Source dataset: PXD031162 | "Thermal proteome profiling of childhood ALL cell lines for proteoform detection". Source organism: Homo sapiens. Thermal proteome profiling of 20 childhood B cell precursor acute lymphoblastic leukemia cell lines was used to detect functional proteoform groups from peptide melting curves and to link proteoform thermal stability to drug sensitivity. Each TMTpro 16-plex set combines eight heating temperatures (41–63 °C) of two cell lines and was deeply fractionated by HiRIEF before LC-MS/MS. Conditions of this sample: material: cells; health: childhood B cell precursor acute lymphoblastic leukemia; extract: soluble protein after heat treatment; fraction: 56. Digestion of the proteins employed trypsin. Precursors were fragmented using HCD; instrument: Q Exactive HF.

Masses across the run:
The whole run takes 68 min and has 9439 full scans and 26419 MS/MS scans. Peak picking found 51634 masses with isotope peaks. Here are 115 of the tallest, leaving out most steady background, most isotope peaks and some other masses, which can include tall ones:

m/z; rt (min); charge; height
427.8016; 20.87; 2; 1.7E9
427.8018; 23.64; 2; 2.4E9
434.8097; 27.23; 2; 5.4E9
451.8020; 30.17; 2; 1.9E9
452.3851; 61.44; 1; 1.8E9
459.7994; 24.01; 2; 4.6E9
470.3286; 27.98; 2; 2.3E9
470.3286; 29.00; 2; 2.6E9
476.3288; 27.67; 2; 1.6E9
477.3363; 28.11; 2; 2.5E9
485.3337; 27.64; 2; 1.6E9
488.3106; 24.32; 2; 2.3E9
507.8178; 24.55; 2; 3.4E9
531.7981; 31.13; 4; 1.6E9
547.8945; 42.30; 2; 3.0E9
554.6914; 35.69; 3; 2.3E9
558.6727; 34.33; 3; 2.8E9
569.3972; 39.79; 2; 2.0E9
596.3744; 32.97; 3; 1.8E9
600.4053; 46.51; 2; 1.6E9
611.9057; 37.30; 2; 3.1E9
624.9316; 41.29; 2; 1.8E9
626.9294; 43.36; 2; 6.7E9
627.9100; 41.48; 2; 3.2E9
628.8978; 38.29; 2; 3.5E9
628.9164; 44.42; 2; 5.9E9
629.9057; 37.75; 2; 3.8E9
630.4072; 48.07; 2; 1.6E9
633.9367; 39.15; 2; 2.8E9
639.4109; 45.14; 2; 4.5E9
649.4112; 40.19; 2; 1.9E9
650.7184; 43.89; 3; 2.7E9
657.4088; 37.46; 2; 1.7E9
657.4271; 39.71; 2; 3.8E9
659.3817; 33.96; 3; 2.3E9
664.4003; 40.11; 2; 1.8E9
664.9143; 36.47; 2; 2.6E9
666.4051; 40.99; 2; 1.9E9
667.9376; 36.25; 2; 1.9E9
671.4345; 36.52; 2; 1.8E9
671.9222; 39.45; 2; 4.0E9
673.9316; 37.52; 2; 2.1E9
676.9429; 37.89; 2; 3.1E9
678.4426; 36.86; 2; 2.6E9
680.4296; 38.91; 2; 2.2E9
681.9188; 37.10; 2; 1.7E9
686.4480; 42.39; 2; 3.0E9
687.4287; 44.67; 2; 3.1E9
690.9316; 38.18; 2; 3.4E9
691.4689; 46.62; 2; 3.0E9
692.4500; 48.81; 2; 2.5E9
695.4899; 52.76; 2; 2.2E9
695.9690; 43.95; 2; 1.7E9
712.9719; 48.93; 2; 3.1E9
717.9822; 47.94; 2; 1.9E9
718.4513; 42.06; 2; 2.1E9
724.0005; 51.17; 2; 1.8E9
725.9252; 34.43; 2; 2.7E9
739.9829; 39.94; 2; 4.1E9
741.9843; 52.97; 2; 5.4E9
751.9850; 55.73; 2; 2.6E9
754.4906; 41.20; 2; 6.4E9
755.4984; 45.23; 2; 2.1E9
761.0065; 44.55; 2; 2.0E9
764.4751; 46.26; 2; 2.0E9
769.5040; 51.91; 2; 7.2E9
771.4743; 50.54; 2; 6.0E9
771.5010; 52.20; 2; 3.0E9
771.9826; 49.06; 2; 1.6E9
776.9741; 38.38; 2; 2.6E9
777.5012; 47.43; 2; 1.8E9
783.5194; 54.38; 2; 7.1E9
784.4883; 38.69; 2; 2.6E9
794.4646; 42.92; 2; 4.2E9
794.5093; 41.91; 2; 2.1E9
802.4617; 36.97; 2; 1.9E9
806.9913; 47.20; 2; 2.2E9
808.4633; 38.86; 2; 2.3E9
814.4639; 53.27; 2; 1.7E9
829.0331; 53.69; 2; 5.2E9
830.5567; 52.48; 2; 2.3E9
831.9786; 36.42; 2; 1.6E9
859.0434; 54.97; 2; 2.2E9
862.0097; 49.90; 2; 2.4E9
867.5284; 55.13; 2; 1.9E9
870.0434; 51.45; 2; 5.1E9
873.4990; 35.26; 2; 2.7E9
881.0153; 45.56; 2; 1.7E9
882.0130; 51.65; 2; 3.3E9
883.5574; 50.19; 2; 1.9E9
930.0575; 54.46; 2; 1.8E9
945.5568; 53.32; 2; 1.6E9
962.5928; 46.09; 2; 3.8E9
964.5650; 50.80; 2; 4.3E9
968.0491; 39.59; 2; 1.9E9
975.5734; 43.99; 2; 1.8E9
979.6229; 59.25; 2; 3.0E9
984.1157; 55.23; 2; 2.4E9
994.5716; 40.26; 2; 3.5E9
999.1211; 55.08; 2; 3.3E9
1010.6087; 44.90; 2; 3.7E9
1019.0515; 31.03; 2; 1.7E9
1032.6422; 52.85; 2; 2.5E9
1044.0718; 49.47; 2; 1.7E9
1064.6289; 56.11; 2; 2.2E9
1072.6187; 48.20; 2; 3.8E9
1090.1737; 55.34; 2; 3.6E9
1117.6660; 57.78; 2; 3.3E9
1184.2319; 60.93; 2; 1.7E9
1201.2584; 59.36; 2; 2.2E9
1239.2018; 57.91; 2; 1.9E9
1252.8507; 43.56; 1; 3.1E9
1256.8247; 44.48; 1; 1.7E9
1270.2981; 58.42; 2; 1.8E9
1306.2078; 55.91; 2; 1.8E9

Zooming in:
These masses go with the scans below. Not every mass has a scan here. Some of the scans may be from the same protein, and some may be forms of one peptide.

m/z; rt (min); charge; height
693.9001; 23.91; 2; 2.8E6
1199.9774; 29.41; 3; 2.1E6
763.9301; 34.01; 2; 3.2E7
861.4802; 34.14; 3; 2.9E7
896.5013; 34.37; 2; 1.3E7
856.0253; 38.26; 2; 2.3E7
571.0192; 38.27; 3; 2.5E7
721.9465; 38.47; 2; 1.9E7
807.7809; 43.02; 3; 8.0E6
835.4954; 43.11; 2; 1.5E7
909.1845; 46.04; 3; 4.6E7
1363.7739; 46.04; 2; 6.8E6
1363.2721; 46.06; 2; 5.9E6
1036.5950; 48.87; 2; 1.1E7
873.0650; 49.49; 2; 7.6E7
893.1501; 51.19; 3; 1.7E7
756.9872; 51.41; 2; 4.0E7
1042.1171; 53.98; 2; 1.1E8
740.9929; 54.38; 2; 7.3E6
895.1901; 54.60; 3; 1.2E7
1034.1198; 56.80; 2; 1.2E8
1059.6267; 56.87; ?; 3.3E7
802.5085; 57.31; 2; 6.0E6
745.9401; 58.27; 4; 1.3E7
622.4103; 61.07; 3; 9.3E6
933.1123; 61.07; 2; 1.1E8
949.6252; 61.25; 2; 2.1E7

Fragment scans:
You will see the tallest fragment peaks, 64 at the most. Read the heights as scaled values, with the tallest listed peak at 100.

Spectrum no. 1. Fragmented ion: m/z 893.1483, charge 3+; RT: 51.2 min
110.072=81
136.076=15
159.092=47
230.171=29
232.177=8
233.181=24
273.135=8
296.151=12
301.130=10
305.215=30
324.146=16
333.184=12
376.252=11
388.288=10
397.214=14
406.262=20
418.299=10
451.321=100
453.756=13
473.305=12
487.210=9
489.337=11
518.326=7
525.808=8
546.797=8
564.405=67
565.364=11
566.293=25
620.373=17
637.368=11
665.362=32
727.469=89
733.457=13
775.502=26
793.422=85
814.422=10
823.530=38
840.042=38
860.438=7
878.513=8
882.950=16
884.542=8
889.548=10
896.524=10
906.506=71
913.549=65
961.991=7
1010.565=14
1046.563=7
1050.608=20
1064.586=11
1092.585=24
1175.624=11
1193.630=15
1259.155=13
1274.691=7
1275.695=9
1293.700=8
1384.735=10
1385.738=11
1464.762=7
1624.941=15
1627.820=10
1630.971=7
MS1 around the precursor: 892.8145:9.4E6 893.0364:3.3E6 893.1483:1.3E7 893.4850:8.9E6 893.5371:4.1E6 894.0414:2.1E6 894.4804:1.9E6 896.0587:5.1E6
Candidate: [TMTpro]-TC[Carbamidomethyl]VQLWTVGNYHWYLK[TMTpro] via the M+1 peak, 80%; [TMTpro]-TC[Carbamidomethyl]VQLWTVGN[Deamidated]YHWYLK[TMTpro], 10%
Either deamidation, or the instrument picked a heavier isotope.
Source protein: Elongator complex protein 1 (ELP1, O95163)
Labelled peaks, assuming the first: [(110.072, "immonium H"), (136.076, "immonium Y"), (159.092, "immonium W"), (273.135, "int. YH-CO"), (296.151, "int. HW-CO"), (301.130, "int. YH"), (305.215, "cleaved tag"), (324.146, "int. HW"), (406.262, "b1"), (451.321, "y1"), (487.210, "int. YHW"), (525.808, "y5(2+)"), (564.405, "y2"), (566.293, "b2"), (637.368, "a3"), (665.362, "b3"), (727.469, "y3"), (793.422, "b4"), (878.513, "a5"), (896.524, "y4-NH3"), (906.506, "b5"), (913.549, "y4"), (1050.608, "y5"), (1064.586, "a6"), (1092.585, "b6"), (1175.624, "b7-H2O"), (1193.630, "b7"), (1274.691, "b8-H2O"), (1275.695, "b8-H2O M+1"), (1384.735, "y8"), (1385.738, "y8 M+1")]

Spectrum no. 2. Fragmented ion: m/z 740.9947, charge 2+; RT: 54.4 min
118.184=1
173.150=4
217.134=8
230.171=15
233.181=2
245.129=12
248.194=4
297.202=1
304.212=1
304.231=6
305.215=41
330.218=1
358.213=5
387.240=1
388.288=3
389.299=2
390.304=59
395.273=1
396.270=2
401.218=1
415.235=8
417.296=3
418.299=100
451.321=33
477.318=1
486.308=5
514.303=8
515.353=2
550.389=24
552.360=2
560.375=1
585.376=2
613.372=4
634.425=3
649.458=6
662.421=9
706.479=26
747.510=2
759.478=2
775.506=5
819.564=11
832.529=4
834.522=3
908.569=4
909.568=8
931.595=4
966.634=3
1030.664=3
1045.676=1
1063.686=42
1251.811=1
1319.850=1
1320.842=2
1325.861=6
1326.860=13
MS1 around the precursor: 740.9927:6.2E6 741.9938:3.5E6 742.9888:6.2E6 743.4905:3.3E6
Candidate: [TMTpro]-IPFIGVVK[TMTpro], 99%
Source protein: Phosphofurin acidic cluster sorting protein 1 (PACS1, Q6VY07)
Labelled peaks: [(217.134, "int. PF-CO"), (245.129, "int. PF"), (305.215, "cleaved tag"), (358.213, "int. PFI"), (390.304, "a1"), (415.235, "int. PFIG"), (418.299, "b1"), (451.321, "y1"), (514.303, "int. PFIGV"), (515.353, "b2"), (550.389, "y2"), (613.372, "int. PFIGVV"), (634.425, "a3"), (649.458, "y3"), (662.421, "b3"), (706.479, "y4"), (747.510, "a4"), (775.506, "b4"), (819.564, "y5"), (832.529, "b5"), (931.595, "b6"), (966.634, "y6"), (1030.664, "b7"), (1063.686, "y7")]

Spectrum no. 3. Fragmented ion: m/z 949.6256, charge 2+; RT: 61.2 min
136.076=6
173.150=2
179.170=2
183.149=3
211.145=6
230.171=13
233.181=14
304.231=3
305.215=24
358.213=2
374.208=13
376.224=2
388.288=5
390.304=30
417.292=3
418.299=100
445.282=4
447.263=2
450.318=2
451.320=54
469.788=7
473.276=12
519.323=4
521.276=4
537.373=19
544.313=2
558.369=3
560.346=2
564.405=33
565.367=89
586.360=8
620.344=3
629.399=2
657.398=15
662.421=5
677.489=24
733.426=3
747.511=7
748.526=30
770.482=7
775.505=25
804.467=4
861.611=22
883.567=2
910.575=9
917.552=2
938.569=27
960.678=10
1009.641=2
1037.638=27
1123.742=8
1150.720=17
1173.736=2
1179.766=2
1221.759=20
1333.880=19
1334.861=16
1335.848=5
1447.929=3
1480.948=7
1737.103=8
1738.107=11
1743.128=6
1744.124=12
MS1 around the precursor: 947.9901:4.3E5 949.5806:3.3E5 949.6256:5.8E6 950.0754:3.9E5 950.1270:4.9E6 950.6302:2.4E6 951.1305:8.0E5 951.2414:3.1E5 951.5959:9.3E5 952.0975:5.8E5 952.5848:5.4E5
Candidate: [TMTpro]-LFPLYVLALLK[TMTpro], 99%
Source protein: Protein transport protein Sec24B (SEC24B, O95487)
Labelled peaks: [(136.076, "immonium Y"), (183.149, "int. PL-CO"), (211.145, "int. PL"), (305.215, "cleaved tag"), (358.213, "int. FPL"), (374.208, "int. PLY"), (376.224, "int. LYV"), (390.304, "a1"), (418.299, "b1"), (447.263, "int. YVLA"), (451.320, "y1"), (473.276, "int. PLYV"), (521.276, "int. FPLY"), (537.373, "a2"), (564.405, "y2"), (565.367, "b2"), (586.360, "int. PLYVL"), (657.398, "int. PLYVLA"), (662.421, "b3"), (677.489, "y3"), (747.511, "a4"), (748.526, "y4"), (775.505, "b4"), (861.611, "y5"), (910.575, "a5"), (938.569, "b5"), (960.678, "y6"), (1009.641, "a6"), (1037.638, "b6"), (1123.742, "y7"), (1150.720, "b7"), (1221.759, "b8"), (1333.880, "y9"), (1447.929, "b10"), (1480.948, "y10")]

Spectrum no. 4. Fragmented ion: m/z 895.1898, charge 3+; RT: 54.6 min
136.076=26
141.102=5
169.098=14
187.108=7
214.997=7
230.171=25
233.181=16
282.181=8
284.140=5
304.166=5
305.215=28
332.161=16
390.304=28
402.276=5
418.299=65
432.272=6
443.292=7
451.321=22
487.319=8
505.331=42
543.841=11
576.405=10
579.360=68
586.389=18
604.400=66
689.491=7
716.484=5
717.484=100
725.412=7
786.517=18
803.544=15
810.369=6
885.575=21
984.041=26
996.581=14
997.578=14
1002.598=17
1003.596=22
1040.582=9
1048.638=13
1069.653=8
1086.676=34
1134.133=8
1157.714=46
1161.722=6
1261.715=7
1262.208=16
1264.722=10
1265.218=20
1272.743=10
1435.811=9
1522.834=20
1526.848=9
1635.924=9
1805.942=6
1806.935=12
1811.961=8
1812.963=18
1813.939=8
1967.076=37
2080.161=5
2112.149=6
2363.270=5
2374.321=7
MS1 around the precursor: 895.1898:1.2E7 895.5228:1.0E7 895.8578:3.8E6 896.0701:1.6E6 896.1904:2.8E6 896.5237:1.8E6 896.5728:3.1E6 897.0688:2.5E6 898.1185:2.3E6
Candidate: [TMTpro]-ISVLPAYLSYDAPWPVRK[TMTpro], 99%
Source protein: Cleavage and polyadenylation specificity factor subunit 1 (CPSF1, Q10570)
Labelled peaks: [(136.076, "immonium Y"), (141.102, "int. PA-CO"), (169.098, "int. PA"), (187.108, "int. SV"), (282.181, "int. LPA"), (284.140, "int. PW"), (305.215, "cleaved tag"), (332.161, "int. PAY"), (390.304, "a1"), (402.276, "y4(2+)"), (418.299, "b1"), (451.321, "y1"), (487.319, "b2-H2O"), (505.331, "b2"), (543.841, "y6(2+)"), (576.405, "a3"), (579.360, "y7(2+)"), (586.389, "b3-H2O"), (604.400, "b3"), (689.491, "a4"), (717.484, "b4"), (786.517, "y4-NH3"), (803.544, "y4"), (885.575, "b6"), (984.041, "y14(2+)"), (1040.582, "y15(2+)"), (1048.638, "b7"), (1069.653, "y6-NH3"), (1086.676, "y6"), (1157.714, "y7"), (1161.722, "b8"), (1272.743, "y8"), (1435.811, "y9"), (1522.834, "y10"), (1526.848, "b11"), (1635.924, "y11"), (1967.076, "y14"), (2080.161, "y15")]

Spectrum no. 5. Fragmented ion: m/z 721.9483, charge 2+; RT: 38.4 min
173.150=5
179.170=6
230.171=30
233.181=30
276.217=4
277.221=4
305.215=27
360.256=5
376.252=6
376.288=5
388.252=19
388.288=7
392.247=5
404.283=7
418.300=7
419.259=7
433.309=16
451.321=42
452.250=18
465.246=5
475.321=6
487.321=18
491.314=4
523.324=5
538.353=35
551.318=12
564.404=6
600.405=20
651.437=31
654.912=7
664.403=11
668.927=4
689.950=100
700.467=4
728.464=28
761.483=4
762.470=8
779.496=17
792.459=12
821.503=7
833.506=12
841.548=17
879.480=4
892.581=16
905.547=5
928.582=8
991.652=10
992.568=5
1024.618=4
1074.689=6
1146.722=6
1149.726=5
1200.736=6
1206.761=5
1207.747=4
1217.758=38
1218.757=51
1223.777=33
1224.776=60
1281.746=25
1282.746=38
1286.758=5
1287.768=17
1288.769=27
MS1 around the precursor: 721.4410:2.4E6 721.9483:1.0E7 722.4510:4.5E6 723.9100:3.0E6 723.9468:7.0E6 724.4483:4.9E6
Candidate: [TMTpro]-M[Oxidation]VLQLSK[TMTpro], 99%
Source protein: CCR4-NOT transcription complex subunit 9 (CNOT9, Q92600)
Labelled peaks: [(305.215, "cleaved tag"), (433.309, "y1-H2O"), (451.321, "y1"), (452.250, "b1"), (487.321, "y6-H2O(2+)"), (523.324, "a2"), (538.353, "y2"), (551.318, "b2"), (600.405, "b3-CH4SO"), (651.437, "y3"), (664.403, "b3"), (689.950, "prec-CH4SO(2+)"), (728.464, "b4-CH4SO"), (761.483, "y4-H2O"), (762.470, "y4-NH3"), (779.496, "y4"), (792.459, "b4"), (841.548, "b5-CH4SO"), (892.581, "y5"), (905.547, "b5"), (928.582, "b6-CH4SO"), (991.652, "y6")]

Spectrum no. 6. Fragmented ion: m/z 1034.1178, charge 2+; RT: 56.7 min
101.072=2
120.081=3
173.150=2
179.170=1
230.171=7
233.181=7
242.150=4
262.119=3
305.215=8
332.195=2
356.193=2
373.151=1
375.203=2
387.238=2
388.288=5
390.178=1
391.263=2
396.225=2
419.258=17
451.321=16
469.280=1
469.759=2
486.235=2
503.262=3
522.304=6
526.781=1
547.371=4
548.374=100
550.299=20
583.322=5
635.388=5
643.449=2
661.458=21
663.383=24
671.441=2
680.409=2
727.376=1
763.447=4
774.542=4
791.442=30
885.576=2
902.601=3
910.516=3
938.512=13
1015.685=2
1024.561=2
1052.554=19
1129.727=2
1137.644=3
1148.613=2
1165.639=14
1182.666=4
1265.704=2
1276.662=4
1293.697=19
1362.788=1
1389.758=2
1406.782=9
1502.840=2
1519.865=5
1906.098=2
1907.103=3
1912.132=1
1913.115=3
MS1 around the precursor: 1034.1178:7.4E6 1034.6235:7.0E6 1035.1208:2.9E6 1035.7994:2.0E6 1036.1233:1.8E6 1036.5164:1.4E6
Candidate: [TMTpro]-NMLQFNLQILPK[TMTpro], 99%
Source protein: Eukaryotic translation initiation factor 3 subunit D (EIF3D, O15371)
Labelled peaks: [(101.072, "immonium Q"), (120.081, "immonium F"), (242.150, "int. LQ"), (262.119, "int. FN"), (305.215, "cleaved tag"), (356.193, "int. NLQ"), (375.203, "int. FNL"), (390.178, "int. QFN"), (391.263, "a1"), (419.258, "b1"), (451.321, "y1"), (469.280, "int. NLQI"), (503.262, "int. LQFN"), (522.304, "a2"), (548.374, "y2"), (550.299, "b2"), (635.388, "a3"), (643.449, "y3-H2O"), (661.458, "y3"), (663.383, "b3"), (763.447, "a4"), (774.542, "y4"), (791.442, "b4"), (885.576, "y5-NH3"), (902.601, "y5"), (910.516, "a5"), (938.512, "b5"), (1015.685, "y6"), (1024.561, "a6"), (1052.554, "b6"), (1129.727, "y7"), (1137.644, "a7"), (1148.613, "b7-NH3"), (1165.639, "b7"), (1265.704, "a8"), (1276.662, "b8-NH3"), (1293.697, "b8"), (1389.758, "b9-NH3"), (1406.782, "b9"), (1502.840, "b10-NH3"), (1519.865, "b10")]

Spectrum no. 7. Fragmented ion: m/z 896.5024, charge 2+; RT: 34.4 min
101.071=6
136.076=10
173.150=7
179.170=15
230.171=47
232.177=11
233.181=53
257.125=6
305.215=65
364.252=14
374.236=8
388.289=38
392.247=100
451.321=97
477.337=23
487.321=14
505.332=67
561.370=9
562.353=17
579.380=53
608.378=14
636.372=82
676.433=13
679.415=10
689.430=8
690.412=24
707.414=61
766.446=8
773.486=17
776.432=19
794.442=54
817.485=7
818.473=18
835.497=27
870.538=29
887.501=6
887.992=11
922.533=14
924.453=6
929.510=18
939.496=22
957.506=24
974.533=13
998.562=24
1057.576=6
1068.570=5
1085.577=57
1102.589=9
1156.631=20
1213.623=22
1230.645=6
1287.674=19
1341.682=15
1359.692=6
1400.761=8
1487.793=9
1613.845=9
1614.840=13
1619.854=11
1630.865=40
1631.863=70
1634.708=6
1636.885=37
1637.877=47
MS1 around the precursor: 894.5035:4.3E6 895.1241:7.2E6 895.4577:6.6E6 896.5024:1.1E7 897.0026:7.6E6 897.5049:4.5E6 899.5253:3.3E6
Candidate: [TMTpro]-SIMASYQQQK[TMTpro], 99%
Source protein: Elongator complex protein 1 (ELP1, O95163)
Labelled peaks: [(101.071, "immonium Q"), (136.076, "immonium Y"), (257.125, "int. QQ"), (305.215, "cleaved tag"), (364.252, "a1"), (392.247, "b1"), (451.321, "y1"), (477.337, "a2"), (487.321, "b2-H2O"), (505.332, "b2"), (561.370, "y2-H2O"), (562.353, "y2-NH3"), (579.380, "y2"), (608.378, "a3"), (636.372, "b3"), (679.415, "a4"), (689.430, "y3-H2O"), (690.412, "y3-NH3"), (707.414, "b4"), (766.446, "a5"), (776.432, "b5-H2O"), (794.442, "b5"), (817.485, "y4-H2O"), (818.473, "y4-NH3"), (835.497, "y4"), (887.501, "prec-H2O(2+)"), (887.992, "prec-NH3(2+)"), (929.510, "a6"), (939.496, "b6-H2O"), (957.506, "b6"), (998.562, "y5"), (1068.570, "y6-NH3"), (1156.631, "y7"), (1213.623, "b8"), (1287.674, "y8"), (1341.682, "b9"), (1400.761, "y9")]

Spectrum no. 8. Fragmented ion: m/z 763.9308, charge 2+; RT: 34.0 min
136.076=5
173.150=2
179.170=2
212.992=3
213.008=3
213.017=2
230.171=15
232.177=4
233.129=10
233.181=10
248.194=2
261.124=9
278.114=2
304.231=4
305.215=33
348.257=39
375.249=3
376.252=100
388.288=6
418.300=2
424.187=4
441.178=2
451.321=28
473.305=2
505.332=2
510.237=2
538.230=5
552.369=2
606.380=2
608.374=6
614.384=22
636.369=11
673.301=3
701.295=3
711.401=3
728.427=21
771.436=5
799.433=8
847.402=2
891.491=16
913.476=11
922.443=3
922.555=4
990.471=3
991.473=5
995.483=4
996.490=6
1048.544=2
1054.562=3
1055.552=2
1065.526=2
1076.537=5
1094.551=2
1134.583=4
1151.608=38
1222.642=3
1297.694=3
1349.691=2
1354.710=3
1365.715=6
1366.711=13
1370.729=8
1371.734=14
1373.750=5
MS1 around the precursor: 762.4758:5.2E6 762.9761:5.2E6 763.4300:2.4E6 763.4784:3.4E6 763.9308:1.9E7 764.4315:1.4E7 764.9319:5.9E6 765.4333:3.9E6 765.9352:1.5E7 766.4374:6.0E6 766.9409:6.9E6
Candidate: [TMTpro]-APYYNYK[TMTpro], 99%
Source protein: Di-N-acetylchitobiase (CTBS, Q01459)
Labelled peaks: [(136.076, "immonium Y"), (233.129, "int. PY-CO"), (261.124, "int. PY"), (278.114, "int. YN"), (305.215, "cleaved tag"), (348.257, "a1"), (376.252, "b1"), (424.187, "int. PYY"), (441.178, "int. YYN"), (451.321, "y1"), (473.305, "b2"), (538.230, "int. PYYN"), (608.374, "a3"), (614.384, "y2"), (636.369, "b3"), (701.295, "int. PYYNY"), (711.401, "y3-NH3"), (728.427, "y3"), (771.436, "a4"), (799.433, "b4"), (891.491, "y4"), (913.476, "b5"), (1048.544, "a6"), (1054.562, "y5"), (1076.537, "b6"), (1134.583, "y6-NH3"), (1151.608, "y6")]

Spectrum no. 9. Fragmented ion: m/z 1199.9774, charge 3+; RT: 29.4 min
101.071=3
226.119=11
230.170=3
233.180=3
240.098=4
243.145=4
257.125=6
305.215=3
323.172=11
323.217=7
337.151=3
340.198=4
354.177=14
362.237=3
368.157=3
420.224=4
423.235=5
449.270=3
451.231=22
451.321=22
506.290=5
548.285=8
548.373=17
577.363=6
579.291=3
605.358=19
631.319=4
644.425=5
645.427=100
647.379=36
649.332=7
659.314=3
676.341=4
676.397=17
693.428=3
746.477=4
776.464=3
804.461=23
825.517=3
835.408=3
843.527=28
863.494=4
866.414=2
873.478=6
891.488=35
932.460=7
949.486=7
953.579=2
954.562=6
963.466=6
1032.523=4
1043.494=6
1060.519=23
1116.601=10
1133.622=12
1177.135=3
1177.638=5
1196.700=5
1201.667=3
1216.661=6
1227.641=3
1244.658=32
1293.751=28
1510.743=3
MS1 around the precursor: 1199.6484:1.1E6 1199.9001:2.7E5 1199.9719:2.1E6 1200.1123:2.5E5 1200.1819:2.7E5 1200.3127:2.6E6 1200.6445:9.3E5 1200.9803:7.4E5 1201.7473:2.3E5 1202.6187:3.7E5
Candidate: [TMTpro]-GSGVAQSPQQPPPQQQQQQPPQQPTPPK[TMTpro] via the M+1 peak, 98%
Source protein: Phosphofurin acidic cluster sorting protein 1 (PACS1, Q6VY07)
Labelled peaks: [(101.071, "immonium Q"), (226.119, "int. PQ"), (257.125, "int. QQ"), (305.215, "cleaved tag"), (323.172, "int. QPP"), (323.217, "y3(2+)"), (354.177, "int. PQQ"), (362.237, "b1"), (420.224, "int. QPPP"), (449.270, "b2"), (451.231, "int. PQQP"), (451.321, "y1"), (506.290, "b3"), (548.285, "int. PQQPP"), (548.373, "y2"), (577.363, "a4"), (579.291, "int. PPQQQ"), (605.358, "b4"), (645.427, "y3"), (647.379, "y9(2+)"), (649.332, "int. PPQQPT"), (676.341, "int. PPPQQQ"), (676.397, "b5"), (746.477, "y4"), (776.464, "a6"), (804.461, "b6"), (825.517, "y5-H2O"), (843.527, "y5"), (863.494, "a7"), (873.478, "b7-H2O"), (891.488, "b7"), (953.579, "y6-H2O"), (954.562, "y6-NH3"), (1116.601, "b9"), (1177.135, "y18(2+)"), (1177.638, "y18(2+) M+1"), (1196.700, "y8"), (1216.661, "a10"), (1227.641, "b10-NH3"), (1244.658, "b10"), (1293.751, "y9")]

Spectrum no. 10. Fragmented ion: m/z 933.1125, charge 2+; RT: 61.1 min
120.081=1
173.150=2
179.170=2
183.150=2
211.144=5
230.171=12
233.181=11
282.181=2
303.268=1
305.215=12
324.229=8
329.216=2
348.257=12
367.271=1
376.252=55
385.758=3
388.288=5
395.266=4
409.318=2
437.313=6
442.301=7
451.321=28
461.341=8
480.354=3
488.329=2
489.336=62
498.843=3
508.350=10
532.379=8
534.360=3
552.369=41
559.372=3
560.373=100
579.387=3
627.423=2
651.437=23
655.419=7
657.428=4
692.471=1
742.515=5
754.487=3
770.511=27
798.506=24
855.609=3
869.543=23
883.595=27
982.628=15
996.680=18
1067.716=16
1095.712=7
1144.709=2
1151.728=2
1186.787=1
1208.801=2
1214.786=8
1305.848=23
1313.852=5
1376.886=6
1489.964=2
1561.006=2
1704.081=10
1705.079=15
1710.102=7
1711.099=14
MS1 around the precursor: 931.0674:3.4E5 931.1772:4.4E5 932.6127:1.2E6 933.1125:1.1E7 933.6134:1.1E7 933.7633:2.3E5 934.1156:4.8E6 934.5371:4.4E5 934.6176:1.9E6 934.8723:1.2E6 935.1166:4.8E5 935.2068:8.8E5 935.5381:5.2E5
Candidate: [TMTpro]-ALAPLLLAFVTK[TMTpro], 99%
Source protein: Ran GTPase-activating protein 1 (RANGAP1, P46060)
Labelled peaks: [(120.081, "immonium F"), (183.150, "int. PL-CO"), (211.144, "int. PL"), (282.181, "int. LAP"), (305.215, "cleaved tag"), (324.229, "int. PLL"), (348.257, "a1"), (376.252, "b1"), (395.266, "int. LAPL"), (437.313, "int. PLLL"), (451.321, "y1"), (461.341, "a2"), (489.336, "b2"), (508.350, "int. PLLLA"), (532.379, "a3"), (534.360, "y2-H2O"), (552.369, "y2"), (560.373, "b3"), (651.437, "y3"), (655.419, "int. PLLLAF"), (657.428, "b4"), (742.515, "a5"), (770.511, "b5"), (798.506, "y4"), (869.543, "y5"), (883.595, "b6"), (982.628, "y6"), (996.680, "b7"), (1067.716, "b8"), (1095.712, "y7"), (1186.787, "a9"), (1208.801, "y8"), (1214.786, "b9"), (1305.848, "y9"), (1313.852, "b10"), (1376.886, "y10"), (1489.964, "y11")]

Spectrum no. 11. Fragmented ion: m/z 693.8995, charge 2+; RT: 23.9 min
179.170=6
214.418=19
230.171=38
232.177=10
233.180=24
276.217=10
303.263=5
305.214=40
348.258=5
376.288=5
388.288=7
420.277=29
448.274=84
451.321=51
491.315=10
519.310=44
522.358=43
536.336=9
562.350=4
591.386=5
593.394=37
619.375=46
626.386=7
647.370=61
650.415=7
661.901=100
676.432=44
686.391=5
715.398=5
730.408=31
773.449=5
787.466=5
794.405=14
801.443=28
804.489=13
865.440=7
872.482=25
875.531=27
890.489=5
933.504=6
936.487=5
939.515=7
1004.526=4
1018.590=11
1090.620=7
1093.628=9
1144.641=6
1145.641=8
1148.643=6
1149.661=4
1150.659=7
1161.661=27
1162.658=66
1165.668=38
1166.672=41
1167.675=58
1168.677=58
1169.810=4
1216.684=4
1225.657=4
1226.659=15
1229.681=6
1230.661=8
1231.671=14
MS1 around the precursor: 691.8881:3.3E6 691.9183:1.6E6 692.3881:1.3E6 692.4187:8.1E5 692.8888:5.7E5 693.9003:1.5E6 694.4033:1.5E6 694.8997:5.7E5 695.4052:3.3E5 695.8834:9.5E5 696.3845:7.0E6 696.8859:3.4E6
Candidate: [TMTpro]-E[Methyl]AQM[Oxidation]AAK[TMTpro], 90%
Source protein: Stathmin (STMN1, P16949)
Labelled peaks: [(305.214, "cleaved tag"), (420.277, "a1"), (448.274, "b1"), (451.321, "y1"), (491.315, "a2"), (519.310, "b2"), (522.358, "y2"), (593.394, "y3"), (619.375, "a3"), (647.370, "b3"), (661.901, "prec-CH4SO(2+)"), (676.432, "y4-CH4SO"), (730.408, "b4-CH4SO"), (794.405, "b4"), (801.443, "b5-CH4SO"), (804.489, "y5-CH4SO"), (865.440, "b5"), (872.482, "b6-CH4SO"), (875.531, "y6-CH4SO"), (936.487, "b6")]

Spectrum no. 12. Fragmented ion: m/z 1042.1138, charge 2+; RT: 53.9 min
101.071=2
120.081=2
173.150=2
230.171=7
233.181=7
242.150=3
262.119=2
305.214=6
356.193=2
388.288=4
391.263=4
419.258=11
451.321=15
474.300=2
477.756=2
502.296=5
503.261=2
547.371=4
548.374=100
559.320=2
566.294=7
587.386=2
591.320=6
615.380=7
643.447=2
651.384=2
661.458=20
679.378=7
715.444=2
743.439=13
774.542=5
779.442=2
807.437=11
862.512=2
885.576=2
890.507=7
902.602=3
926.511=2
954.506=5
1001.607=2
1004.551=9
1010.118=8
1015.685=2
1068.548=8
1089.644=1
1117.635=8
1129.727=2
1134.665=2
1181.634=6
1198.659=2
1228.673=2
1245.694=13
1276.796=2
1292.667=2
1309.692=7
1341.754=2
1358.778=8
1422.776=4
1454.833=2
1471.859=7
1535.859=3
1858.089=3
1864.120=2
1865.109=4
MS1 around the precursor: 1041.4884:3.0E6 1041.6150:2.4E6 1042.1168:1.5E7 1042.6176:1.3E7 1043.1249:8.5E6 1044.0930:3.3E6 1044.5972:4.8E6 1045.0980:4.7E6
Compared with scan 6, this peptide measures about 15.99 Da heavier. The peaks in common include scan 6's b1, y1, y2, y3, y4, y5, y6 and y7. Moved by the same mass: that scan's b2 to 566.294, b3 to 679.378, b4 to 807.437, b5 to 954.506, b6 to 1068.548.
Candidate: [TMTpro]-NM[Oxidation]LQFNLQILPK[TMTpro], 99%
Source protein: Eukaryotic translation initiation factor 3 subunit D (EIF3D, O15371)
Labelled peaks: [(101.071, "immonium Q"), (120.081, "immonium F"), (242.150, "int. LQ"), (262.119, "int. FN"), (305.214, "cleaved tag"), (356.193, "int. NLQ"), (391.263, "a1"), (419.258, "b1"), (451.321, "y1"), (502.296, "b2-CH4SO"), (503.261, "int. LQFN"), (548.374, "y2"), (566.294, "b2"), (615.380, "b3-CH4SO"), (643.447, "y3-H2O"), (651.384, "a3"), (661.458, "y3"), (679.378, "b3"), (743.439, "b4-CH4SO"), (774.542, "y4"), (779.442, "a4"), (807.437, "b4"), (885.576, "y5-NH3"), (890.507, "b5-CH4SO"), (902.602, "y5"), (926.511, "a5"), (954.506, "b5"), (1004.551, "b6-CH4SO"), (1010.118, "prec-CH4SO(2+)"), (1015.685, "y6"), (1068.548, "b6"), (1117.635, "b7-CH4SO"), (1129.727, "y7"), (1181.634, "b7"), (1245.694, "b8-CH4SO"), (1276.796, "y8"), (1292.667, "b8-NH3"), (1309.692, "b8"), (1358.778, "b9-CH4SO"), (1422.776, "b9"), (1471.859, "b10-CH4SO"), (1535.859, "b10")]

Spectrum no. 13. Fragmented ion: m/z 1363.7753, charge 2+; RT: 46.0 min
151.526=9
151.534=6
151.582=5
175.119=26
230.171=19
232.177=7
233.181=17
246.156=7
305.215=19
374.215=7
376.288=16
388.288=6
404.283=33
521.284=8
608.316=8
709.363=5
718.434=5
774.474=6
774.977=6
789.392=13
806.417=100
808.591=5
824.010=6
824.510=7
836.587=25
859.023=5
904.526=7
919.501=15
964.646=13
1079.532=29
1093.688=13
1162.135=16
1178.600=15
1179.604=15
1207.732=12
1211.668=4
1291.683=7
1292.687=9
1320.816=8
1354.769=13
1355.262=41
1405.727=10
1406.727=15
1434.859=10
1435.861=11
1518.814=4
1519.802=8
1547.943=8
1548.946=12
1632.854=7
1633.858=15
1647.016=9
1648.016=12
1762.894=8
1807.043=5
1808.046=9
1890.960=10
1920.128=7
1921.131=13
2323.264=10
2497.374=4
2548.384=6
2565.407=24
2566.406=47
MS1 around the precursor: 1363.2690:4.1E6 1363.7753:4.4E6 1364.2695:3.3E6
Candidate: [TMTpro]-VK[TMTpro]QENLNLVC[Carbamidomethyl]IPTSFQAR via the M+1 peak, 99%
Source protein: Ribose-5-phosphate isomerase (RPIA, P49247)
Labelled peaks: [(175.119, "y1"), (246.156, "y2"), (305.215, "cleaved tag"), (374.215, "y3"), (376.288, "a1"), (404.283, "b1"), (521.284, "y4"), (608.316, "y5"), (709.363, "y6"), (789.392, "y7-NH3"), (806.417, "y7"), (808.591, "a2"), (824.010, "b9(2+)"), (824.510, "b9(2+) M+1"), (836.587, "b2"), (919.501, "y8"), (964.646, "b3"), (1079.532, "y9"), (1093.688, "b4"), (1178.600, "y10"), (1179.604, "y10 M+1"), (1207.732, "b5"), (1291.683, "y11"), (1292.687, "y11 M+1"), (1320.816, "b6"), (1354.769, "prec-NH3(2+)"), (1355.262, "prec-NH3(2+) M+1"), (1405.727, "y12"), (1406.727, "y12 M+1"), (1434.859, "b7"), (1435.861, "b7 M+1"), (1518.814, "y13"), (1547.943, "b8"), (1548.946, "b8 M+1"), (1632.854, "y14"), (1633.858, "y14 M+1"), (1647.016, "b9"), (1648.016, "b9 M+1"), (1807.043, "b10"), (1808.046, "b10 M+1"), (1920.128, "b11"), (1921.131, "b11 M+1")]

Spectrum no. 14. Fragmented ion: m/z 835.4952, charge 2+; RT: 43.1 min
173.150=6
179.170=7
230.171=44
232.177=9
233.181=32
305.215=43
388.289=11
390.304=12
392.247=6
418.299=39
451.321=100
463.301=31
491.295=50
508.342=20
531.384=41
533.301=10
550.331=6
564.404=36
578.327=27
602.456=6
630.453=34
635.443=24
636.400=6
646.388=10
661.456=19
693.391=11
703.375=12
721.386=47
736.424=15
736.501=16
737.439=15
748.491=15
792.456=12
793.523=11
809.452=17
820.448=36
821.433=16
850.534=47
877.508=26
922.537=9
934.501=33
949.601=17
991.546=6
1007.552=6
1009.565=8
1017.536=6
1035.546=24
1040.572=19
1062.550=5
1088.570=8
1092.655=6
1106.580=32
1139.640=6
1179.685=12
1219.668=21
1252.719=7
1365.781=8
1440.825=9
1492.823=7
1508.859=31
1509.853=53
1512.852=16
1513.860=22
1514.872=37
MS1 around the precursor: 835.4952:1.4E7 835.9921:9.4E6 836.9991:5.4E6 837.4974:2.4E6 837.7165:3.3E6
Candidate: [TMTpro]-WSE[Methyl]VNTAIK[TMTpro], 90%
Source protein: Ribose-5-phosphate isomerase (RPIA, P49247)
Labelled peaks: [(305.215, "cleaved tag"), (451.321, "y1"), (463.301, "a1"), (491.295, "b1"), (550.331, "a2"), (564.404, "y2"), (578.327, "b2"), (635.443, "y3"), (693.391, "a3"), (703.375, "b3-H2O"), (721.386, "b3"), (792.456, "a4"), (820.448, "b4"), (850.534, "y5"), (934.501, "b5"), (949.601, "y6"), (1007.552, "a6"), (1017.536, "b6-H2O"), (1035.546, "b6"), (1088.570, "b7-H2O"), (1092.655, "y7"), (1106.580, "b7"), (1179.685, "y8"), (1219.668, "b8")]

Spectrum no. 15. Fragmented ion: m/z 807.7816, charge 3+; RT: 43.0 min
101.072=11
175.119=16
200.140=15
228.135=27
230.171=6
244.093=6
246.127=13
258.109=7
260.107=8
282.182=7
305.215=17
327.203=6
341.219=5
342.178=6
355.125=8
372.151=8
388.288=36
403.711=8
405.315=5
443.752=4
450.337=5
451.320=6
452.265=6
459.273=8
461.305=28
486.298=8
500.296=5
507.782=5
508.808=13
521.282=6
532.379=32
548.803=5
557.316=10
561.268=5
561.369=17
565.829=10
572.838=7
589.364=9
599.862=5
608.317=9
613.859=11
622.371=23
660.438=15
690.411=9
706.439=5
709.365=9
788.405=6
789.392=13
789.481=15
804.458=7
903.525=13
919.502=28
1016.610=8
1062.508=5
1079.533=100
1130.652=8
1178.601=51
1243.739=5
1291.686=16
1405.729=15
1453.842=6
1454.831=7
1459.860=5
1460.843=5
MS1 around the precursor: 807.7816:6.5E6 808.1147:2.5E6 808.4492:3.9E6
Candidate: VK[TMTpro]QENLNLVC[Carbamidomethyl]IPTSFQAR, 98%
Source protein: Ribose-5-phosphate isomerase (RPIA, P49247)
Labelled peaks: [(101.072, "immonium Q"), (175.119, "y1"), (200.140, "int. NL-CO"), (228.135, "int. NL"), (244.093, "int. EN"), (258.109, "int. QE"), (260.107, "int. VC[Carbamidomethyl]"), (305.215, "cleaved tag"), (327.203, "int. NLV"), (341.219, "int. LNL"), (342.178, "int. NLN"), (372.151, "int. QEN"), (403.711, "y7(2+)"), (443.752, "b5-NH3(2+)"), (452.265, "b5(2+)"), (500.296, "b6-NH3(2+)"), (508.808, "b6(2+)"), (521.282, "y4"), (532.379, "b2"), (557.316, "b7-NH3(2+)"), (561.268, "int. PTSFQ"), (561.369, "int. K[TMTpro]Q"), (565.829, "b7(2+)"), (608.317, "y5"), (613.859, "b8-NH3(2+)"), (622.371, "b8(2+)"), (660.438, "b3"), (690.411, "int. K[TMTpro]QE"), (709.365, "y6"), (788.405, "y7-H2O"), (789.392, "y7-NH3"), (789.481, "b4"), (804.458, "int. K[TMTpro]QEN"), (903.525, "b5"), (919.502, "y8"), (1016.610, "b6"), (1062.508, "y9-NH3"), (1079.533, "y9"), (1130.652, "b7"), (1178.601, "y10"), (1243.739, "b8"), (1291.686, "y11"), (1405.729, "y12")]

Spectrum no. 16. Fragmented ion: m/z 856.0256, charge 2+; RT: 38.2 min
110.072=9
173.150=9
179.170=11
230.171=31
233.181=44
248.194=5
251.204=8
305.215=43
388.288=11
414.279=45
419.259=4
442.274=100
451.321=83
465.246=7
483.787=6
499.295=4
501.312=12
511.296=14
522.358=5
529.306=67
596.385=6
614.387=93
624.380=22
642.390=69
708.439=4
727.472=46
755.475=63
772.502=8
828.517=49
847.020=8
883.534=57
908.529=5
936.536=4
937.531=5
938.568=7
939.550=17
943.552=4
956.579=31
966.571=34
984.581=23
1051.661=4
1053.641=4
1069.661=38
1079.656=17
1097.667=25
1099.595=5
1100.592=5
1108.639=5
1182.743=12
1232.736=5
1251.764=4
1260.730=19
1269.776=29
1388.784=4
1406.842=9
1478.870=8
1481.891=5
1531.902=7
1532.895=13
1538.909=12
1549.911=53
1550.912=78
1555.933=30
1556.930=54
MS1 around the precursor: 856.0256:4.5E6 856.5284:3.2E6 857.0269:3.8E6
Candidate: [TMTpro]-HSLLQTLYK[TMTpro], 99%
Source protein: Ran GTPase-activating protein 1 (RANGAP1, P46060)
Labelled peaks: [(110.072, "immonium H"), (305.215, "cleaved tag"), (414.279, "a1"), (442.274, "b1"), (451.321, "y1"), (483.787, "b6-H2O(2+)"), (501.312, "a2"), (511.296, "b2-H2O"), (529.306, "b2"), (614.387, "y2"), (624.380, "b3-H2O"), (642.390, "b3"), (727.472, "y3"), (755.475, "b4"), (828.517, "y4"), (847.020, "prec-H2O(2+)"), (883.534, "b5"), (938.568, "y5-H2O"), (939.550, "y5-NH3"), (956.579, "y5"), (966.571, "b6-H2O"), (984.581, "b6"), (1069.661, "y6"), (1079.656, "b7-H2O"), (1097.667, "b7"), (1182.743, "y7"), (1232.736, "a8"), (1251.764, "y8-H2O"), (1260.730, "b8"), (1269.776, "y8")]

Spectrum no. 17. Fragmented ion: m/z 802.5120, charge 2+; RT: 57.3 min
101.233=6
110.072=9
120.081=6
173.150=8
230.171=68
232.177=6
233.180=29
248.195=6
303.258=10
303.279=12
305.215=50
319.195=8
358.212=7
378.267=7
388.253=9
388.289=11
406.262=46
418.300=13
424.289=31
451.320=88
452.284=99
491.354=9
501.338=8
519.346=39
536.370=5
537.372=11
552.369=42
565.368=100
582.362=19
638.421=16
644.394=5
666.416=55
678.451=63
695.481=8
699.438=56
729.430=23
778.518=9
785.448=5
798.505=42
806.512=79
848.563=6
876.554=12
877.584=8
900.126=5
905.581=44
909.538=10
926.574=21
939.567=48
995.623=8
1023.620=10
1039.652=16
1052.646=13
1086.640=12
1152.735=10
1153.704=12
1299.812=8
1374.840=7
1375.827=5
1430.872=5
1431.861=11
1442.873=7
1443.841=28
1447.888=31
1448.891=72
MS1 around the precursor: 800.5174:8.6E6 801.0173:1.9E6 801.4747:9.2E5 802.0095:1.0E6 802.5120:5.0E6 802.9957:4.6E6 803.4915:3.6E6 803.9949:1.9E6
Candidate: [TMTpro]-FLLQVFTK[TMTpro], 99%
Source protein: 4-hydroxyphenylpyruvate dioxygenase-like protein (HPDL, Q96IR7)
Labelled peaks: [(120.081, "immonium F"), (305.215, "cleaved tag"), (424.289, "a1"), (451.320, "y1"), (452.284, "b1"), (537.372, "a2"), (552.369, "y2"), (565.368, "b2"), (678.451, "b3"), (699.438, "y3"), (778.518, "a4"), (798.505, "y4"), (806.512, "b4"), (877.584, "a5"), (905.581, "b5"), (909.538, "y5-NH3"), (926.574, "y5"), (1039.652, "y6"), (1052.646, "b6"), (1152.735, "y7"), (1153.704, "b7")]

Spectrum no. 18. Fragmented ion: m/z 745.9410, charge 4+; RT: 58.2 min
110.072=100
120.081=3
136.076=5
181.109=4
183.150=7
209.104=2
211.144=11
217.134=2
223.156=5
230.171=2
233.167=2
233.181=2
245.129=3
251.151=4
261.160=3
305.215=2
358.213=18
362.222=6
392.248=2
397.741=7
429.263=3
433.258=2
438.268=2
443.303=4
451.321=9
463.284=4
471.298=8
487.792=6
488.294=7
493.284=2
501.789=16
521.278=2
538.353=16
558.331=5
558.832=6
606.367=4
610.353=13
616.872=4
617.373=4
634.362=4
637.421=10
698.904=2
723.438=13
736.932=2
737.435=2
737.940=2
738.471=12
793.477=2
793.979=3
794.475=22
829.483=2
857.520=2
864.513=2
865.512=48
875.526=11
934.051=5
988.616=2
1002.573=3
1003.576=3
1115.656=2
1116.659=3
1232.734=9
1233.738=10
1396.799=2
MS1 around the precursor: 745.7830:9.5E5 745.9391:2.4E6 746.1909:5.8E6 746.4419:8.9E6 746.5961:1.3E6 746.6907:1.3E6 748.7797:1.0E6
Candidate: [TMTpro]-SAFLAAHIPLFLYPFLHTVSK[TMTpro], 99%
Source protein: CCR4-NOT transcription complex subunit 9 (CNOT9, Q92600)
Labelled peaks: [(110.072, "immonium H"), (120.081, "immonium F"), (136.076, "immonium Y"), (181.109, "int. AH-CO"), (183.150, "int. IP-CO"), (209.104, "int. AH"), (211.144, "int. IP"), (217.134, "int. PF-CO"), (223.156, "int. HI-CO"), (233.167, "int. FL-CO"), (245.129, "int. PF"), (251.151, "int. HI"), (261.160, "int. FL"), (305.215, "cleaved tag"), (358.213, "int. PLF"), (392.248, "b1"), (429.263, "y5-H2O(2+)"), (438.268, "y5(2+)"), (451.321, "y1"), (463.284, "b2"), (471.298, "int. IPLF"), (501.789, "b7(2+)"), (521.278, "int. FLYP"), (538.353, "y2"), (558.331, "b8(2+)"), (558.832, "b8(2+) M+1"), (610.353, "b3"), (616.872, "y8(2+)"), (617.373, "y8(2+) M+1"), (634.362, "int. PLFLY"), (637.421, "y3"), (723.438, "b4"), (736.932, "b11(2+)"), (737.435, "b11(2+) M+1"), (737.940, "b11(2+) M+2"), (738.471, "y4"), (793.477, "b12(2+)"), (793.979, "b12(2+) M+1"), (794.475, "b5"), (857.520, "y5-H2O"), (865.512, "b6"), (875.526, "y5"), (988.616, "y6"), (1002.573, "b7"), (1003.576, "b7 M+1"), (1115.656, "b8"), (1116.659, "b8 M+1"), (1232.734, "y8"), (1233.738, "y8 M+1")]

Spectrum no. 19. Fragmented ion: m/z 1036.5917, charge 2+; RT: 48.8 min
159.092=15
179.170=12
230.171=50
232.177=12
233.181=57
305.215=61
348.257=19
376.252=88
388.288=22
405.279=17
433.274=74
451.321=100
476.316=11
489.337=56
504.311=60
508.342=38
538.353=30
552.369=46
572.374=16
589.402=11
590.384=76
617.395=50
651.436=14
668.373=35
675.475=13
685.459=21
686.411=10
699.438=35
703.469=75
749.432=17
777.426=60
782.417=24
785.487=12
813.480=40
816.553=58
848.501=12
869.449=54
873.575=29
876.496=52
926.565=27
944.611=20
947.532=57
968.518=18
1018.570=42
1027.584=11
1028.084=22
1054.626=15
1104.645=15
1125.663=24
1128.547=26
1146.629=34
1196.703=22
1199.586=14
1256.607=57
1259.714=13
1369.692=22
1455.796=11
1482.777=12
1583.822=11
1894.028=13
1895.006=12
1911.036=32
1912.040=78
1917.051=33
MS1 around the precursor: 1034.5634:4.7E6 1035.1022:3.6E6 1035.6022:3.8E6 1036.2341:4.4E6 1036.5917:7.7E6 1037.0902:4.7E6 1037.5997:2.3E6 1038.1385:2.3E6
Candidate: [TMTpro]-QALC[Carbamidomethyl]VAAQLNFTK[TMTpro], 90%
Source protein: Elongator complex protein 1 (ELP1, O95163)
Labelled peaks: [(305.215, "cleaved tag"), (405.279, "a1"), (433.274, "b1"), (451.321, "y1"), (476.316, "a2"), (504.311, "b2"), (552.369, "y2"), (589.402, "a3"), (617.395, "b3"), (699.438, "y3"), (749.432, "a4"), (777.426, "b4"), (813.480, "y4"), (848.501, "a5"), (876.496, "b5"), (926.565, "y5"), (947.532, "b6"), (1018.570, "b7"), (1027.584, "prec-H2O(2+)"), (1028.084, "prec-NH3(2+)"), (1054.626, "y6"), (1125.663, "y7"), (1146.629, "b8"), (1196.703, "y8"), (1259.714, "b9"), (1455.796, "y10")]

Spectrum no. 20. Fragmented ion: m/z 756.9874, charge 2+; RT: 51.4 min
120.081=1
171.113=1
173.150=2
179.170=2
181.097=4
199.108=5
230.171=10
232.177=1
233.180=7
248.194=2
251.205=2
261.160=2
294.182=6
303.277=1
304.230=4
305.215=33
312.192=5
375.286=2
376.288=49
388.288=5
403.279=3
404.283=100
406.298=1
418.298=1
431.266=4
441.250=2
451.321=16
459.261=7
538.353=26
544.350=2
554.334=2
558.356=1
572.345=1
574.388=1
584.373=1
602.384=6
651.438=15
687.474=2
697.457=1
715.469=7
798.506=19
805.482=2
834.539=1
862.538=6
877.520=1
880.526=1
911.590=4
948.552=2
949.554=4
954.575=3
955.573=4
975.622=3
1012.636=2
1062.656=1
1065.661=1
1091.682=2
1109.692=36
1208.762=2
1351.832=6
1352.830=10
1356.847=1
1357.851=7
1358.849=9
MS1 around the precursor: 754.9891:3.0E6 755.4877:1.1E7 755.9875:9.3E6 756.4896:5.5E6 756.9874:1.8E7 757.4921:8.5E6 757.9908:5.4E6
Candidate: [TMTpro]-VPTIFLSK[TMTpro], 99%
Source protein: Phosphofurin acidic cluster sorting protein 1 (PACS1, Q6VY07)
Labelled peaks: [(120.081, "immonium F"), (171.113, "int. PT-CO"), (181.097, "int. PT-H2O"), (199.108, "int. PT"), (261.160, "int. IF"), (294.182, "int. PTI-H2O"), (305.215, "cleaved tag"), (312.192, "int. PTI"), (376.288, "a1"), (404.283, "b1"), (451.321, "y1"), (459.261, "int. PTIF"), (538.353, "y2"), (572.345, "int. PTIFL"), (574.388, "a3"), (584.373, "b3-H2O"), (602.384, "b3"), (651.438, "y3"), (687.474, "a4"), (697.457, "b4-H2O"), (715.469, "b4"), (798.506, "y4"), (834.539, "a5"), (862.538, "b5"), (911.590, "y5"), (975.622, "b6"), (1012.636, "y6"), (1062.656, "b7"), (1091.682, "y7-H2O"), (1109.692, "y7")]

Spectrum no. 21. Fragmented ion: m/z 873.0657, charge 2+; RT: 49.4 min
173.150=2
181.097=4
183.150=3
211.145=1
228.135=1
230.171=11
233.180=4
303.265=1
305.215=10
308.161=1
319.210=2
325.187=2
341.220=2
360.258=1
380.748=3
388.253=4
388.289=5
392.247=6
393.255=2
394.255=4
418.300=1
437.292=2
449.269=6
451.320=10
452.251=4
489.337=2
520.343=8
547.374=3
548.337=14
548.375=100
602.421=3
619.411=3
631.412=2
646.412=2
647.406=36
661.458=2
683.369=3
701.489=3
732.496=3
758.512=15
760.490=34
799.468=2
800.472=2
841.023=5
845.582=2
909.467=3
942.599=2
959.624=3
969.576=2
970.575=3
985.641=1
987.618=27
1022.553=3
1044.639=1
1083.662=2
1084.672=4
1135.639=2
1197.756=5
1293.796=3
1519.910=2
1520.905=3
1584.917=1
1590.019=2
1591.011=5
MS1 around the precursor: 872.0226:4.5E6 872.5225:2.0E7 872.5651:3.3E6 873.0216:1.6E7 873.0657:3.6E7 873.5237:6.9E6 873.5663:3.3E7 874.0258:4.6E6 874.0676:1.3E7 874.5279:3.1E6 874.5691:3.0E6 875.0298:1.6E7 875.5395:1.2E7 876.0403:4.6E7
Candidate: [TMTpro]-SGVVLLNPIPK[TMTpro], 99%
Source protein: Tyrosine-protein kinase Fer (FER, P16591)
Labelled peaks: [(183.150, "int. PI-CO"), (211.145, "int. PI"), (228.135, "int. LN"), (305.215, "cleaved tag"), (325.187, "int. LNP"), (341.220, "int. LLN"), (392.247, "b1"), (449.269, "b2"), (451.320, "y1"), (520.343, "a3"), (548.337, "b3"), (548.375, "y2"), (619.411, "a4"), (647.406, "b4"), (661.458, "y3"), (732.496, "a5"), (758.512, "y4"), (760.490, "b5"), (959.624, "a7"), (985.641, "y6"), (987.618, "b7"), (1084.672, "b8"), (1197.756, "b9")]

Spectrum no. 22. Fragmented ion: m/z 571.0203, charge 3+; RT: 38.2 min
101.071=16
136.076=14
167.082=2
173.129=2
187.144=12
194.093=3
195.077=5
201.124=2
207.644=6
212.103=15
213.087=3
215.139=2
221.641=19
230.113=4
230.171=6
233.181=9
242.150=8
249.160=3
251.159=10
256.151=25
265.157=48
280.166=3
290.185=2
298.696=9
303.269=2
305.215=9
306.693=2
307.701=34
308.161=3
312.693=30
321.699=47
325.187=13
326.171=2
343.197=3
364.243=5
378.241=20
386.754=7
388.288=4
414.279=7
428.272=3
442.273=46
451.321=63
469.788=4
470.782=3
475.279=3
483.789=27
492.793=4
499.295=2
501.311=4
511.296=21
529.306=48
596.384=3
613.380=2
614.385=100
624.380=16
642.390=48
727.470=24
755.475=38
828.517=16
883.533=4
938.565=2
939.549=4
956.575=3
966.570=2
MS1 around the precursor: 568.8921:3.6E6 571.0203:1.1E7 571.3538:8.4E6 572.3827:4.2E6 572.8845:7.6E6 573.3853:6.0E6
The same neutral mass as scan 16, at another charge and at about the same time. Recurring here: that scan's b3, b4, b5, y1, y2, y3, y4 and y5.
Candidate: [TMTpro]-HSLLQTLYK[TMTpro], 99%
Source protein: Ran GTPase-activating protein 1 (RANGAP1, P46060)
Labelled peaks: [(101.071, "immonium Q"), (136.076, "immonium Y"), (173.129, "int. SL-CO"), (187.144, "int. TL-CO"), (201.124, "int. SL"), (212.103, "int. QT-H2O"), (215.139, "int. TL"), (221.641, "b1(2+)"), (230.113, "int. QT"), (242.150, "int. LQ"), (256.151, "b2-H2O(2+)"), (265.157, "b2(2+)"), (305.215, "cleaved tag"), (312.693, "b3-H2O(2+)"), (321.699, "b3(2+)"), (325.187, "int. LQT-H2O"), (343.197, "int. LQT"), (378.241, "b4(2+)"), (414.279, "a1"), (442.273, "b1"), (451.321, "y1"), (469.788, "y5-H2O(2+)"), (483.789, "b6-H2O(2+)"), (492.793, "b6(2+)"), (501.311, "a2"), (511.296, "b2-H2O"), (529.306, "b2"), (614.385, "y2"), (624.380, "b3-H2O"), (642.390, "b3"), (727.470, "y3"), (755.475, "b4"), (828.517, "y4"), (883.533, "b5"), (938.565, "y5-H2O"), (939.549, "y5-NH3"), (956.575, "y5"), (966.570, "b6-H2O")]

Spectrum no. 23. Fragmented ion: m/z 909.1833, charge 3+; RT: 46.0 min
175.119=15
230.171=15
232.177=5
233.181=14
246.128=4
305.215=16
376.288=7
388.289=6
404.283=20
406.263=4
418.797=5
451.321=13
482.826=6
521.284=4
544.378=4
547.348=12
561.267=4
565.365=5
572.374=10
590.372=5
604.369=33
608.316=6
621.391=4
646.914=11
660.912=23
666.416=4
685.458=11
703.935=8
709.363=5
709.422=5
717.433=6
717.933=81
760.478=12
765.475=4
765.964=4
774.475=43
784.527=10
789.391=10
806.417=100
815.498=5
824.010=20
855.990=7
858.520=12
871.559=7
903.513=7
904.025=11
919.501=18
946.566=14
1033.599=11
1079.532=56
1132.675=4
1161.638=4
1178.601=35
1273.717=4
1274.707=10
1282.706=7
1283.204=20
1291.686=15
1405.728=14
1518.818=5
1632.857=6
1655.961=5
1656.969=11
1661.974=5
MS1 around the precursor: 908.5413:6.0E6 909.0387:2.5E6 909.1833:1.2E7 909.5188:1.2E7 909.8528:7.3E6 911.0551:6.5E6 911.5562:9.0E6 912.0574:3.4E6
Relative to scan 15, this peptide measures about 304.21 Da heavier. Recurring here: that scan's y4, y5, y6, y8, y9, y10, y11 and y12. Shifted by that mass, divided by the ion's charge: scan 15's b5(2+) to 604.369, b6(2+) to 660.912, b7(2+) to 717.933, b8(2+) to 774.475.
Candidate: [TMTpro]-VK[TMTpro]QENLNLVC[Carbamidomethyl]IPTSFQAR, 99%
Source protein: Ribose-5-phosphate isomerase (RPIA, P49247)
Labelled peaks: [(175.119, "y1"), (305.215, "cleaved tag"), (376.288, "a1"), (404.283, "b1"), (418.797, "b2(2+)"), (482.826, "b3(2+)"), (521.284, "y4"), (547.348, "b4(2+)"), (561.267, "int. PTSFQ"), (604.369, "b5(2+)"), (608.316, "y5"), (660.912, "b6(2+)"), (709.363, "y6"), (709.422, "b7-NH3(2+)"), (717.933, "b7(2+)"), (765.475, "b8-H2O(2+)"), (765.964, "b8-NH3(2+)"), (774.475, "b8(2+)"), (789.391, "y7-NH3"), (806.417, "y7"), (815.498, "b9-NH3(2+)"), (824.010, "b9(2+)"), (903.513, "prec-NH3(3+)"), (904.025, "b10(2+)"), (919.501, "y8"), (1079.532, "y9"), (1161.638, "y17(2+)"), (1178.601, "y10"), (1291.686, "y11"), (1405.728, "y12"), (1518.818, "y13"), (1632.857, "y14")]

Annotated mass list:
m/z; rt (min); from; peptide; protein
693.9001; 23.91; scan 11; [TMTpro]-E[Methyl]AQM[Oxidation]AAK[TMTpro]; STMN1
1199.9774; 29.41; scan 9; [TMTpro]-GSGVAQSPQQPPPQQQQQQPPQQPTPPK[TMTpro] via the M+1 peak; PACS1
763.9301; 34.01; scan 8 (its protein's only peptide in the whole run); [TMTpro]-APYYNYK[TMTpro]; CTBS (rests on one peptide)
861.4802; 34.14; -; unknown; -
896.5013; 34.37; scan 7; [TMTpro]-SIMASYQQQK[TMTpro]; ELP1
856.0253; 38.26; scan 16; [TMTpro]-HSLLQTLYK[TMTpro]; RANGAP1
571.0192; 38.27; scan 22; [TMTpro]-HSLLQTLYK[TMTpro]; RANGAP1
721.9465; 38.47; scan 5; [TMTpro]-M[Oxidation]VLQLSK[TMTpro]; CNOT9
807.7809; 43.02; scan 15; VK[TMTpro]QENLNLVC[Carbamidomethyl]IPTSFQAR; RPIA
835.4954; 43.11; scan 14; [TMTpro]-WSE[Methyl]VNTAIK[TMTpro]; RPIA
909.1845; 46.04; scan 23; [TMTpro]-VK[TMTpro]QENLNLVC[Carbamidomethyl]IPTSFQAR; RPIA
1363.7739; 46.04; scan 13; [TMTpro]-VK[TMTpro]QENLNLVC[Carbamidomethyl]IPTSFQAR via the M+1 peak; RPIA
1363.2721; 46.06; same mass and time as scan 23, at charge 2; [TMTpro]-VK[TMTpro]QENLNLVC[Carbamidomethyl]IPTSFQAR; RPIA
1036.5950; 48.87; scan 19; [TMTpro]-QALC[Carbamidomethyl]VAAQLNFTK[TMTpro]; ELP1
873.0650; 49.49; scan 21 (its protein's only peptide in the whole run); [TMTpro]-SGVVLLNPIPK[TMTpro]; FER (rests on one peptide)
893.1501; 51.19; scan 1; [TMTpro]-TC[Carbamidomethyl]VQLWTVGNYHWYLK[TMTpro] via the M+1 peak (uncertain); ELP1
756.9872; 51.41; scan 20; [TMTpro]-VPTIFLSK[TMTpro]; PACS1
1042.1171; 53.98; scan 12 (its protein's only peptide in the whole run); [TMTpro]-NM[Oxidation]LQFNLQILPK[TMTpro]; EIF3D (rests on one peptide)
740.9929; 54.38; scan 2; [TMTpro]-IPFIGVVK[TMTpro]; PACS1
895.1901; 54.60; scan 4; [TMTpro]-ISVLPAYLSYDAPWPVRK[TMTpro]; CPSF1
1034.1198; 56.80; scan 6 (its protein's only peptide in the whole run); [TMTpro]-NMLQFNLQILPK[TMTpro]; EIF3D (rests on one peptide)
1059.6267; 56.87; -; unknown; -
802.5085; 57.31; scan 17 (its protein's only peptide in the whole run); [TMTpro]-FLLQVFTK[TMTpro]; HPDL (rests on one peptide)
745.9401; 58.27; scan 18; [TMTpro]-SAFLAAHIPLFLYPFLHTVSK[TMTpro]; CNOT9
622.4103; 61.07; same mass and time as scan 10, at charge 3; [TMTpro]-ALAPLLLAFVTK[TMTpro]; RANGAP1
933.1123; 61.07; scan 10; [TMTpro]-ALAPLLLAFVTK[TMTpro]; RANGAP1
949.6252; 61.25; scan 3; [TMTpro]-LFPLYVLALLK[TMTpro]; SEC24B

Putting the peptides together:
- Scans 1, 7 and 19: 3 peptides of Elongator complex protein 1 (ELP1, O95163). These scans cover residues 318-333, 1030-1042 and 1295-1304 of its 1332 residues.
- Scans 2, 9 and 20: 3 peptides of Phosphofurin acidic cluster sorting protein 1 (PACS1, Q6VY07). These scans cover residues 22-49, 746-753 and 886-893 of its 963 residues.
- Scans 5 and 18: 2 peptides of CCR4-NOT transcription complex subunit 9 (CNOT9, Q92600). These scans cover residues 108-128 and 216-222 of its 299 residues.
- Scans 10, 16 and 22: 2 peptides of Ran GTPase-activating protein 1 (RANGAP1, P46060). These scans cover residues 554-565 and 578-586 of its 587 residues.
- Scans 13, 14, 15 and 23: 2 peptides of Ribose-5-phosphate isomerase (RPIA, P49247). These scans cover residues 119-136 and 268-276 of its 311 residues.